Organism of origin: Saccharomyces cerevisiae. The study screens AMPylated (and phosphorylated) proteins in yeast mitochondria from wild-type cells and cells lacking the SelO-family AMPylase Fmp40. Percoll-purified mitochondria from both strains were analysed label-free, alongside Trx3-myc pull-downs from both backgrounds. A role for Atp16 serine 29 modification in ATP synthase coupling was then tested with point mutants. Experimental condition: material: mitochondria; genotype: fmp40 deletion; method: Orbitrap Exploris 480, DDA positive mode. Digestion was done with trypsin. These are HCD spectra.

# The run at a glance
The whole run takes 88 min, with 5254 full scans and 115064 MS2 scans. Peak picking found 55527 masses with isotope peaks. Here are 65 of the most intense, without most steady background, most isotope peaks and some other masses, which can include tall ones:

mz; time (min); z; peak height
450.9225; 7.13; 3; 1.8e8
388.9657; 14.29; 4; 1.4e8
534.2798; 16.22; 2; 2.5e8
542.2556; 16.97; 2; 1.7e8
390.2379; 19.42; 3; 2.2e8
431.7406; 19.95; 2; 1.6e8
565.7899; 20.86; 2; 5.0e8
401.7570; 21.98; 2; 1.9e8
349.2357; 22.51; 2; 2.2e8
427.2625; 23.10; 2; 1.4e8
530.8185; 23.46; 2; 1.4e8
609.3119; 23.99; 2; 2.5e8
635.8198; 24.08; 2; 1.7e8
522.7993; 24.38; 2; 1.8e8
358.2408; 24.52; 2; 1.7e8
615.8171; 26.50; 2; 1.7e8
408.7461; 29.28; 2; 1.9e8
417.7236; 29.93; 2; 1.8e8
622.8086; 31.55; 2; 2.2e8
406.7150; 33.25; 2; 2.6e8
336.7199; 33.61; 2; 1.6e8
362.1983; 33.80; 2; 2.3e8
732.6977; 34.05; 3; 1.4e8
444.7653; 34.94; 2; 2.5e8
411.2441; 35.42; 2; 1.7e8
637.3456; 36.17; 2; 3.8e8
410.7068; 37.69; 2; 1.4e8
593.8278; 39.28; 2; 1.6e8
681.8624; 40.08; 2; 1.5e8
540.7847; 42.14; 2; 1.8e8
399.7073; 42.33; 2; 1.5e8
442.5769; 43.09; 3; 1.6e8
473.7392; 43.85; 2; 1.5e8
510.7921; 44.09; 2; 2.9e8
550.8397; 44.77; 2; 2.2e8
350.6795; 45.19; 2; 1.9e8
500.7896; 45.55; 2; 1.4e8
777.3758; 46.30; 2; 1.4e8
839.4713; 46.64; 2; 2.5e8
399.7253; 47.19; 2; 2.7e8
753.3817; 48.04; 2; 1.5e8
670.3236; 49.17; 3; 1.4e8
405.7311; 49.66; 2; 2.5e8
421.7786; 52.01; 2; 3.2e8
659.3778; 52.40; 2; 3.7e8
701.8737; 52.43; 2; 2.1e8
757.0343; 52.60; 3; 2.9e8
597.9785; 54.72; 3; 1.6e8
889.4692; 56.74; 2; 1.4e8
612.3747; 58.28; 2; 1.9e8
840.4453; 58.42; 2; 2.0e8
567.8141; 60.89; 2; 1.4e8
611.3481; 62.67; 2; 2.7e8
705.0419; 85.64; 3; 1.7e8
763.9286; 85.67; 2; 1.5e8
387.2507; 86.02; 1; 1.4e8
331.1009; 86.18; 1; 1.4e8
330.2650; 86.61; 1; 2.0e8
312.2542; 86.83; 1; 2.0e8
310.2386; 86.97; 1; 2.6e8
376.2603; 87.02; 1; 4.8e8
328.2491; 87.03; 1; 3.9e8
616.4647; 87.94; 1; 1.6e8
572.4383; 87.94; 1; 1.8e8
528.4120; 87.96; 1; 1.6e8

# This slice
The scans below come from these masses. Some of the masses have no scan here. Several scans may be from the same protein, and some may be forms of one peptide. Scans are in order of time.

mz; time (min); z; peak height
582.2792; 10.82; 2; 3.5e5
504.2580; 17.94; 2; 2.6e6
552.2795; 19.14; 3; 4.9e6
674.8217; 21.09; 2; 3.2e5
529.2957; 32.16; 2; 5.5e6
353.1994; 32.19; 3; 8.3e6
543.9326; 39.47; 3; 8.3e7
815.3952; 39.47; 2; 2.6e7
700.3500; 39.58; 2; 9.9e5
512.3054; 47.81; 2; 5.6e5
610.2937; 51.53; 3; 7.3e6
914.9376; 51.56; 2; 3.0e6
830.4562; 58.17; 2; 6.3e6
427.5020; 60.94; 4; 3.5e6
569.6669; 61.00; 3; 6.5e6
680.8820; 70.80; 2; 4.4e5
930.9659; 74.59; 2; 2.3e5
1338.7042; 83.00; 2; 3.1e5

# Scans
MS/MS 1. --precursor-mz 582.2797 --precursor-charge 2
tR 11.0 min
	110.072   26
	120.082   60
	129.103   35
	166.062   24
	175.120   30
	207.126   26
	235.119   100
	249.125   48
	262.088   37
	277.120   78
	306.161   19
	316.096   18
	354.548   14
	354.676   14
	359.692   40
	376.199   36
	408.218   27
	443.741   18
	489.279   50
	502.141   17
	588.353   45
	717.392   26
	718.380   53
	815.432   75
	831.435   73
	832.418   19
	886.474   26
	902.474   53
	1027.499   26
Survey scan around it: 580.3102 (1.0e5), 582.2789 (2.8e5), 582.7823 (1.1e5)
Ions assigned: 175.120 (y1); 376.199 (y3); 489.279 (y4); 588.353 (y5); 717.392 (y6); 831.435 (y7); 902.474 (y8); 262.088 (b2); 316.096 (b3-NH3)
Peptide matches:
1) M(+15.99)NANEVISNR | 99%
Source protein: Fumarate hydratase, mitochondrial (FUM1, P08417)

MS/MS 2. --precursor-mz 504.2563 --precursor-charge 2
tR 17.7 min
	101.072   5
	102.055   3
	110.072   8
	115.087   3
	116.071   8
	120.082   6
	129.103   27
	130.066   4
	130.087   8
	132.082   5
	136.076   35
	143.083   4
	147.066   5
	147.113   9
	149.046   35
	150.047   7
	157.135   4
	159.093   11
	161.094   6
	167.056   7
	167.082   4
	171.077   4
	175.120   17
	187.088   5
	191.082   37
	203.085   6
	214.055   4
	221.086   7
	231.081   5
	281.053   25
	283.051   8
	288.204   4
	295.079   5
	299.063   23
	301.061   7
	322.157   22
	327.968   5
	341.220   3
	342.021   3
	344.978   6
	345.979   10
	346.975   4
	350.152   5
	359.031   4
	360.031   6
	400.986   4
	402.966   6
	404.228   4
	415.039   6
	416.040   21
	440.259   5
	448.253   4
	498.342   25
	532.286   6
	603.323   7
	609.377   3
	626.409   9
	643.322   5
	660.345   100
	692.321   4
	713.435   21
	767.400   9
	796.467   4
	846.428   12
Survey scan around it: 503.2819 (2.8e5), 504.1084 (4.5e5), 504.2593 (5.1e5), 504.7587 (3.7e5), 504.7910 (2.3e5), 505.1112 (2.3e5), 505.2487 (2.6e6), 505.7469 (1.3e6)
Ions assigned: 175.120 (y1); 288.204 (y2); 498.342 (y4); 713.435 (y6); 295.079 (b2); 609.377 (y5-NH3); 796.467 (y7-CH4SO); 231.081 (b2-CH4SO); 101.072 (Q immonium)
Peptide matches:
1) M(+15.99)M(+15.99)SQPLLR | 90%
Source protein: Small ribosomal subunit protein mS26 (PET123, P17558)
Another precursor seems to contribute: YWGAQTQR, charge 2, m/z 505.25; its peaks: 350.152 (b2); 404.228 (y3); 532.286 (y4); 603.323 (y5); 660.345 (y6); 846.428 (y7)

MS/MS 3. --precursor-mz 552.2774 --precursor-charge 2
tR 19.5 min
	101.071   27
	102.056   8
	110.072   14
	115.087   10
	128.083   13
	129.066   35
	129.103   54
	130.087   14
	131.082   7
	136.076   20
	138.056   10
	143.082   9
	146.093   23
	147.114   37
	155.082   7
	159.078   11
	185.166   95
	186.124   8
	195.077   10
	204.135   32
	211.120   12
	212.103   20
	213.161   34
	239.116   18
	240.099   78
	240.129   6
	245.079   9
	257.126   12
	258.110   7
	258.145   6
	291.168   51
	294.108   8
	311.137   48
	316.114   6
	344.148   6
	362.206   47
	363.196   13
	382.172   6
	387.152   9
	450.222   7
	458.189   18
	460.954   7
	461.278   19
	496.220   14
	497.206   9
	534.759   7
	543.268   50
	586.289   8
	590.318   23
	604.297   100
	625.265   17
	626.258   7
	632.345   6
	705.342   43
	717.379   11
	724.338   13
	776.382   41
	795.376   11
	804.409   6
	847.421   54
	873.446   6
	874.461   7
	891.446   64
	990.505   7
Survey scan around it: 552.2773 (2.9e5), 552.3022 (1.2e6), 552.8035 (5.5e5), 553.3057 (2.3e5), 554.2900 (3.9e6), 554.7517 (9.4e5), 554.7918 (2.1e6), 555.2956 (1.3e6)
Ions assigned: 147.114 (y1); 204.135 (y2); 291.168 (y3); 362.206 (y4); 461.278 (y5); 590.318 (y6); 705.342 (y7); 776.382 (y8); 847.421 (y9); 257.126 (b2); 129.103 (y1-H2O); 130.087 (y1-NH3); 186.124 (y2-H2O); 239.116 (b2-H2O); 240.099 (b2-NH3); 311.137 (b3-NH3); 382.172 (b4-NH3); 496.220 (b5-H2O); 497.206 (b5-NH3); 625.265 (b6-H2O); 101.071 (a1); 543.268 (p-H2O(2+)); 115.087 (int AA-CO); 131.082 (int AS-CO); 143.082 (int AA); 159.078 (int AS); 245.079 (int DE); 258.110 (int AAD); 258.145 (int VAS); 316.114 (int ADE); 344.148 (int DEV); 387.152 (int AADE); 102.056 (E immonium)
Peptide matches:
1) QQAADEVASGK | 90%
Source protein: Fumarate hydratase, mitochondrial (FUM1, P08417)

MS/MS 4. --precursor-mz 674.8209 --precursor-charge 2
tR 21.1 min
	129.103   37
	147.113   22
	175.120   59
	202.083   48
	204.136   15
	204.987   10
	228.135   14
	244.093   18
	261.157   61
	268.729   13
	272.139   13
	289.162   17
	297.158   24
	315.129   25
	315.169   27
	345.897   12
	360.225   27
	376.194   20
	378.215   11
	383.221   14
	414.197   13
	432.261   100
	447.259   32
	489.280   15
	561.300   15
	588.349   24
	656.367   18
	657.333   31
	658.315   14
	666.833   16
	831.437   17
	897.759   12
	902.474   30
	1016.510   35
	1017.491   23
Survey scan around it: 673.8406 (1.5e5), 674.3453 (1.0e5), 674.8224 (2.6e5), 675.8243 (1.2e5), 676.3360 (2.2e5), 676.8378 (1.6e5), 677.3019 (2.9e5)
Against scan 1, the neutral mass is about 185.08 Da heavier. Shared peaks include that scan's y1, y3, y4, y5, y7 and y8.
Ions assigned: 175.120 (y1); 289.162 (y2); 376.194 (y3); 489.280 (y4); 588.349 (y5); 831.437 (y7); 902.474 (y8); 1016.510 (y9); 202.083 (b2); 272.139 (y2-NH3); 297.158 (int ISN-H2O); 315.129 (int ANE); 315.169 (int ISN); 414.197 (int ANEV)
Peptide matches:
1) SNMNANEVISNR | 99%
Source protein: Fumarate hydratase, mitochondrial (FUM1, P08417)

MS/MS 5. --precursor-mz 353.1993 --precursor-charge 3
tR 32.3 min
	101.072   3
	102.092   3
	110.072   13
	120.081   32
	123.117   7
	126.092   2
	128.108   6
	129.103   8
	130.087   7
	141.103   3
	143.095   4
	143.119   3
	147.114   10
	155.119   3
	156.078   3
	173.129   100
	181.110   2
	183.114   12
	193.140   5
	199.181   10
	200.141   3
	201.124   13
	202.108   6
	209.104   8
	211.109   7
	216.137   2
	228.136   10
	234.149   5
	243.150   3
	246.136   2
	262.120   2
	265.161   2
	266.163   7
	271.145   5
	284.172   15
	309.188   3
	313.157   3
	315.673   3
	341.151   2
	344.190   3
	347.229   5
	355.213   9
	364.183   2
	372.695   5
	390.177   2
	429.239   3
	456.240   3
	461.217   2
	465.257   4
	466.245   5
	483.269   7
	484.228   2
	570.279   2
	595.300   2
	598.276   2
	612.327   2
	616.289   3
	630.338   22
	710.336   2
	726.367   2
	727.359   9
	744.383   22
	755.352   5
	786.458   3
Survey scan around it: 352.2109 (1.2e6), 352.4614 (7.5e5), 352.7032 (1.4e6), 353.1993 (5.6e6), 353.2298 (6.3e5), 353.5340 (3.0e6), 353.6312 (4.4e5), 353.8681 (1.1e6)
Ions assigned: 147.114 (y1); 284.172 (y2); 355.213 (y3); 483.269 (y4); 630.338 (y5); 315.673 (y5(2+)); 744.383 (y6); 372.695 (y6(2+)); 429.239 (y7(2+)); 201.124 (b2); 456.240 (b8(2+)); 129.103 (y1-H2O); 130.087 (y1-NH3); 266.163 (y2-H2O); 465.257 (y4-H2O); 466.245 (y4-NH3); 727.359 (y6-NH3); 364.183 (y6-NH3(2+)); 183.114 (b2-H2O); 173.129 (a2); 181.110 (int AH-CO); 200.141 (int LN-CO); 209.104 (int AH); 228.136 (int LN); 262.120 (int NF); 390.177 (int NFQ); 461.217 (int NFQA); 101.072 (Q immonium); 110.072 (H immonium); 120.081 (F immonium)
Peptide matches:
1) SLLNFQAHK | 99%
Source protein: Small ribosomal subunit protein mS26 (PET123, P17558)

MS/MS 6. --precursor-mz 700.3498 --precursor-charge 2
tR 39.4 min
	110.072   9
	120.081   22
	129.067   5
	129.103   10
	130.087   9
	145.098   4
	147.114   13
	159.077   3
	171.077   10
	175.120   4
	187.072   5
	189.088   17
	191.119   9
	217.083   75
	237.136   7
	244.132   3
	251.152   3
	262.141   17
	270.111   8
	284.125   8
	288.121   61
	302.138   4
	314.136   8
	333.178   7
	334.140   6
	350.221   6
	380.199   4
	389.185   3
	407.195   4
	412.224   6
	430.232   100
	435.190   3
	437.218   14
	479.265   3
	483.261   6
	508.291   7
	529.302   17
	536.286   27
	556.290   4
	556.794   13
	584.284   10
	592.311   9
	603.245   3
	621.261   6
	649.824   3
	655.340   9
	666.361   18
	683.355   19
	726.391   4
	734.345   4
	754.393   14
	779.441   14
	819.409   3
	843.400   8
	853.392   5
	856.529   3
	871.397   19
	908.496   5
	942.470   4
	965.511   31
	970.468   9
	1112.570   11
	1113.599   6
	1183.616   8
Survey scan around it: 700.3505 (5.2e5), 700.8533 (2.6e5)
Ions assigned: 147.114 (y1); 262.141 (y2); 333.178 (y3); 430.232 (y4); 529.302 (y5); 666.361 (y6); 779.441 (y7); 908.496 (y8); 965.511 (y9); 483.261 (y9(2+)); 1112.570 (y10); 556.794 (y10(2+)); 1183.616 (y11); 592.311 (y11(2+)); 649.824 (y12(2+)); 217.083 (b2); 288.121 (b3); 435.190 (b4); 621.261 (b6); 734.345 (b7); 871.397 (b8); 970.468 (b9); 129.103 (y1-H2O); 130.087 (y1-NH3); 244.132 (y2-H2O); 412.224 (y4-H2O); 270.111 (b3-H2O); 603.245 (b6-H2O); 853.392 (b8-H2O); 189.088 (a2); 407.195 (a4); 843.400 (a8); 942.470 (a9); 159.077 (int DA-CO); 187.072 (int DA); 237.136 (int HV); 251.152 (int IH); 284.125 (int PAD); 334.140 (int DAF); 350.221 (int IHV); 437.218 (int GEIH); 479.265 (int EIHV); 110.072 (H immonium); 120.081 (F immonium)
Peptide matches:
1) TDAFGEIHVPADK | 99%
Source protein: Fumarate hydratase, mitochondrial (FUM1, P08417)

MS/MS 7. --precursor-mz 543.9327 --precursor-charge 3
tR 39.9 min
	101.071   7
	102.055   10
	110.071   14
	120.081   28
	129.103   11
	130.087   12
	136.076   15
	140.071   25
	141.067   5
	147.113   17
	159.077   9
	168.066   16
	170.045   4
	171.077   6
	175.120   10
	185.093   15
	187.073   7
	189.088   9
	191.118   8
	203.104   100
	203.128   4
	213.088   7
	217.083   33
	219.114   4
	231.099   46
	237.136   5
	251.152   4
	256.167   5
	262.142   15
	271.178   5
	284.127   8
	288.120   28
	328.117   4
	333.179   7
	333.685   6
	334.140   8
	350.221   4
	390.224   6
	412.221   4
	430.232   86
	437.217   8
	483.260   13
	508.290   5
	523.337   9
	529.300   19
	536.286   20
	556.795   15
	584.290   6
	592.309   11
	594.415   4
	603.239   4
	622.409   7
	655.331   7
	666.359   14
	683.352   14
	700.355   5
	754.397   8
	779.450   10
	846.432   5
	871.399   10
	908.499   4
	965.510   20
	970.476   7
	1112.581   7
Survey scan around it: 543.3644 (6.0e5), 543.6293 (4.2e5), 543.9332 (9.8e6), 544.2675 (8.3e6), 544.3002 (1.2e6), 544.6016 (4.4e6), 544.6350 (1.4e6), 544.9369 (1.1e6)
Against scan 6, this peptide measures about 230.09 Da heavier. Recurring here: that scan's y6, y7, y8, y9, y9(2+), y10, y10(2+) and y11(2+).
Ions assigned: 147.113 (y1); 262.142 (y2); 333.179 (y3); 430.232 (y4); 529.300 (y5); 666.359 (y6); 333.685 (y6(2+)); 779.450 (y7); 390.224 (y7(2+)); 908.499 (y8); 965.510 (y9); 483.260 (y9(2+)); 1112.581 (y10); 556.795 (y10(2+)); 592.309 (y11(2+)); 700.355 (y13(2+)); 231.099 (b2); 129.103 (y1-H2O); 130.087 (y1-NH3); 412.221 (y4-H2O); 213.088 (b2-H2O); 203.104 (a2); 159.077 (int DA-CO); 187.073 (int DA); 189.088 (int TD-CO); 191.118 (int AF-CO); 217.083 (int TD); 219.114 (int AF); 237.136 (int HV); 251.152 (int IH); 284.127 (int PAD); 288.120 (int TDA); 334.140 (int DAF); 350.221 (int IHV); 437.217 (int GEIH); 102.055 (E immonium); 110.071 (H immonium); 120.081 (F immonium)
Peptide matches:
1) TETDAFGEIHVPADK | 99%
Source protein: Fumarate hydratase, mitochondrial (FUM1, P08417)

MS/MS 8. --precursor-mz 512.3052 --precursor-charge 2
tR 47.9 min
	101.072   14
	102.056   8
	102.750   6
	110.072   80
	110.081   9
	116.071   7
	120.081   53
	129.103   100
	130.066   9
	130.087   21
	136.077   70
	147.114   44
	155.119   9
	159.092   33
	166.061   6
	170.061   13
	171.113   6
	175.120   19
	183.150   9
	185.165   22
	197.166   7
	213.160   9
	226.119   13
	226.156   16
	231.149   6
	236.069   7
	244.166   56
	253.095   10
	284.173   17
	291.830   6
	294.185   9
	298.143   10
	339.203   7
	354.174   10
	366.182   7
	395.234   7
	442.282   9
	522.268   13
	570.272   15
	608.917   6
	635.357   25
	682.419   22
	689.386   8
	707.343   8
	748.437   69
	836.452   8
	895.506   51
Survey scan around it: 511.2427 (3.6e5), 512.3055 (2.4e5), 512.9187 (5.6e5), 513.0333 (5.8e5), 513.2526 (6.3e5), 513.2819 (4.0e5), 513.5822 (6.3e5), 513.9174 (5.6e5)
Ions assigned: 175.120 (y1); 522.268 (y4); 635.357 (y5); 748.437 (y6); 895.506 (y7); 102.056 (E immonium); 120.081 (F immonium)
Peptide matches:
1) KFLIEAFR | 99%
Source protein: Small ribosomal subunit protein mS26 (PET123, P17558)

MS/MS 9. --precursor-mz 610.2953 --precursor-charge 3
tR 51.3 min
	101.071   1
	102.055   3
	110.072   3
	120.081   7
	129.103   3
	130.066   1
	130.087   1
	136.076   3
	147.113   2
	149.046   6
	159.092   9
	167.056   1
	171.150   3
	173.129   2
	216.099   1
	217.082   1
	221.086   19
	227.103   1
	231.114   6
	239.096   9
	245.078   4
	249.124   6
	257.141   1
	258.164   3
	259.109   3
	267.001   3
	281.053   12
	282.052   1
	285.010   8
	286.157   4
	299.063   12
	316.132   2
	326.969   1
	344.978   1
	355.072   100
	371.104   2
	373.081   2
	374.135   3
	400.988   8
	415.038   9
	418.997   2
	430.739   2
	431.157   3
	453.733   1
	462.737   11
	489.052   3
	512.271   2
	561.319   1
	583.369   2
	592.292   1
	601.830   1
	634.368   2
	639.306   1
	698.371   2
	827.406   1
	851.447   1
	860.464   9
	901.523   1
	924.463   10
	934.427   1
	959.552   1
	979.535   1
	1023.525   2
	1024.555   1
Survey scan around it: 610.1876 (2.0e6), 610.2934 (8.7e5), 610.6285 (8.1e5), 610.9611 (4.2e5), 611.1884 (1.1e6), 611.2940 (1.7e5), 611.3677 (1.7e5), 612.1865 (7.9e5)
Ions assigned: 147.113 (y1); 698.371 (y6); 827.406 (y7); 924.463 (y8); 462.737 (y8(2+)); 1023.525 (y9); 512.271 (y9(2+)); 129.103 (y1-H2O); 130.087 (y1-NH3); 634.368 (y6-CH4SO); 860.464 (y8-CH4SO); 430.739 (y8-CH4SO(2+)); 453.733 (y8-H2O(2+)); 259.109 (b2-H2O); 374.135 (b3-H2O); 102.055 (a1); 249.124 (a2); 431.157 (int DEW); 110.072 (H immonium); 120.081 (F immonium); 159.092 (W immonium)
Peptide matches:
1) EFDEWVVPEHM(+15.99)LGPK | 90%
Source protein: Fumarate hydratase, mitochondrial (FUM1, P08417)

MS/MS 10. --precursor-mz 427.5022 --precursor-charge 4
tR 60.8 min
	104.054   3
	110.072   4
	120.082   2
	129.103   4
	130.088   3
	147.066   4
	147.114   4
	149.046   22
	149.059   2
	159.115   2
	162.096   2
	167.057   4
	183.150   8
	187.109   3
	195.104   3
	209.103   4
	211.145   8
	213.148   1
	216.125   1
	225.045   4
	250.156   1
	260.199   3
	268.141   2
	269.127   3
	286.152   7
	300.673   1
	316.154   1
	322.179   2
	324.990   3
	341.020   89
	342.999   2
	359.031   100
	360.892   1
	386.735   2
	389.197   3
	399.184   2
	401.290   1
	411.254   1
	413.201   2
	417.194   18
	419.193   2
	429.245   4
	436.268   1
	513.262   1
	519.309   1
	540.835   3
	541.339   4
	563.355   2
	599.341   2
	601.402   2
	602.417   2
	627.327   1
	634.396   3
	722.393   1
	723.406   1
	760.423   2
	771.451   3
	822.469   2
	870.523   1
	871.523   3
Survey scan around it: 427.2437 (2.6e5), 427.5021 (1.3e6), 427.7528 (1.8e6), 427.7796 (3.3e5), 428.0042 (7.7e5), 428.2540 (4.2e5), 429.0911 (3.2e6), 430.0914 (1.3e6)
Ions assigned: 147.114 (y1); 260.199 (y2); 563.355 (y5); 634.396 (y6); 771.451 (y7); 870.523 (y8); 540.835 (y10(2+)); 360.892 (y10(3+)); 286.152 (b2); 417.194 (b3); 209.103 (b3(2+)); 627.327 (b5); 129.103 (y1-H2O); 130.088 (y1-NH3); 268.141 (b2-H2O); 269.127 (b2-NH3); 399.184 (b3-H2O); 389.197 (a3); 599.341 (a5); 104.054 (M immonium); 110.072 (H immonium); 120.082 (F immonium)
Peptide matches:
1) ERMPLPLVHAFGVLK | 99%
Source protein: Fumarate hydratase, mitochondrial (FUM1, P08417)

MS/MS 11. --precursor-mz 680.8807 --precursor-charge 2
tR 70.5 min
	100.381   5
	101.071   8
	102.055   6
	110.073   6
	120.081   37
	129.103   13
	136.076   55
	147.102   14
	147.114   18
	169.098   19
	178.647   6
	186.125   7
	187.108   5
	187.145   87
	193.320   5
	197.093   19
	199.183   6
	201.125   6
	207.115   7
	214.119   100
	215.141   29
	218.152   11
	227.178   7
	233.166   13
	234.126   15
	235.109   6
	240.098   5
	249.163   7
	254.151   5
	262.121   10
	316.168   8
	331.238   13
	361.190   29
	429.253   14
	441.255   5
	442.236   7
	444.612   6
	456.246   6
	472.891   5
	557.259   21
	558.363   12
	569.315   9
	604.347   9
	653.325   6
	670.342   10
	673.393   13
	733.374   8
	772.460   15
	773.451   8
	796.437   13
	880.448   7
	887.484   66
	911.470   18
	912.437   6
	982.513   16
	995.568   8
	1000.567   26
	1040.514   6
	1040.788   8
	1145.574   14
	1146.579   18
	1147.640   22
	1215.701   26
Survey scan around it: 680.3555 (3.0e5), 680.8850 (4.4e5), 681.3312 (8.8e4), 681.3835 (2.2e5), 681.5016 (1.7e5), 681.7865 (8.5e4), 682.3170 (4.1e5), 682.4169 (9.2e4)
Ions assigned: 147.114 (y1); 218.152 (y2); 331.238 (y3); 558.363 (y5); 673.393 (y6); 772.460 (y7); 887.484 (y8); 1000.567 (y9); 1147.640 (y10); 214.119 (b2); 361.190 (b3); 129.103 (y1-H2O); 201.125 (y2-NH3); 197.093 (b2-NH3); 186.125 (a2); 456.246 (int DNLI); 120.081 (F immonium)
Peptide matches:
1) VNFIDVDNLIAK | 99%
Source protein: Small ribosomal subunit protein mS26 (PET123, P17558)

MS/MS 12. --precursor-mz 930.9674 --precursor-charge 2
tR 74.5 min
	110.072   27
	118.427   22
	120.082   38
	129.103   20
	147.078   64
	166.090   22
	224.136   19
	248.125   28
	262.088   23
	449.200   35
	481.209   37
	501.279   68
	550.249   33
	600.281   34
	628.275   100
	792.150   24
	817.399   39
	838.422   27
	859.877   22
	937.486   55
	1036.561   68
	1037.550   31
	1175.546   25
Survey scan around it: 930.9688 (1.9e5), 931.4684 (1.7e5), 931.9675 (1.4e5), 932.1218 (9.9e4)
Ions assigned: 147.078 (y1); 248.125 (y2); 449.200 (y5); 550.249 (y6); 481.209 (b4); 628.275 (b5); 838.422 (b7); 937.486 (b8); 1036.561 (b9); 600.281 (a5); 110.072 (H immonium); 120.082 (F immonium)
Peptide matches:
1) LDDHFPLVVFQTGSGTQ | 99%
Source protein: Fumarate hydratase, mitochondrial (FUM1, P08417)

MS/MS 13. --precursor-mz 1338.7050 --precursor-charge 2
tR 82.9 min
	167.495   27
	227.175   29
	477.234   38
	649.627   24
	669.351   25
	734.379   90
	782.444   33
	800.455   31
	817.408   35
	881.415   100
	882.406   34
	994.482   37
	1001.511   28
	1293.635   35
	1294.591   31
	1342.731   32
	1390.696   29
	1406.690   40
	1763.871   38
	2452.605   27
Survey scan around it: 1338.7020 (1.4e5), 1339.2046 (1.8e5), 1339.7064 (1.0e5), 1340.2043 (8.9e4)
Ions assigned: 477.234 (y4); 734.379 (y7); 881.415 (y8); 994.482 (y9); 1293.635 (y12); 1406.690 (y13); 1763.871 (y16); 227.175 (b2); 800.455 (b8); 817.408 (y8-CH4SO); 782.444 (b8-H2O)
Peptide matches:
1) LLLSGNTTLQTQINNAIM(+15.99)GSLSNEK | 90%
Source protein: Small ribosomal subunit protein mS26 (PET123, P17558)

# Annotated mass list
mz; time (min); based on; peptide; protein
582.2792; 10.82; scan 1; M(+15.99)NANEVISNR; FUM1
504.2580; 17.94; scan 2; M(+15.99)M(+15.99)SQPLLR; PET123
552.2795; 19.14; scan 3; QQAADEVASGK; FUM1
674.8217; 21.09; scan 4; SNMNANEVISNR; FUM1
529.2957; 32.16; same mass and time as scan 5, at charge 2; SLLNFQAHK; PET123
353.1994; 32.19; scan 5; SLLNFQAHK; PET123
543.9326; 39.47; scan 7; TETDAFGEIHVPADK; FUM1
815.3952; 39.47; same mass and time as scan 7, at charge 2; TETDAFGEIHVPADK; FUM1
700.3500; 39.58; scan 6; TDAFGEIHVPADK; FUM1
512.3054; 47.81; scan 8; KFLIEAFR; PET123
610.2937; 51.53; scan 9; EFDEWVVPEHM(+15.99)LGPK; FUM1
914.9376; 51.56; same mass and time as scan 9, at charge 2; EFDEWVVPEHM(+15.99)LGPK; FUM1
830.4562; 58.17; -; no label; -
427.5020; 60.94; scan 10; ERMPLPLVHAFGVLK; FUM1
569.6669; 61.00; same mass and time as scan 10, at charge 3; ERMPLPLVHAFGVLK; FUM1
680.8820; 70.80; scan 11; VNFIDVDNLIAK; PET123
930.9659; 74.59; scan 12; LDDHFPLVVFQTGSGTQ; FUM1
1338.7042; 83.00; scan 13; LLLSGNTTLQTQINNAIM(+15.99)GSLSNEK; PET123

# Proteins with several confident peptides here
- Scans 1, 3, 4, 6, 7, 9, 10 and 12: 8 peptides of Fumarate hydratase, mitochondrial (FUM1, P08417). These scans cover residues 30-44, 64-78, 100-139 and 474-488 of its 488 residues.
- Scans 2, 5, 8, 11 and 13: 5 peptides of Small ribosomal subunit protein mS26 (PET123, P17558). These scans cover residues 66-77, 105-112, 159-166, 185-193 and 249-273 of its 318 residues.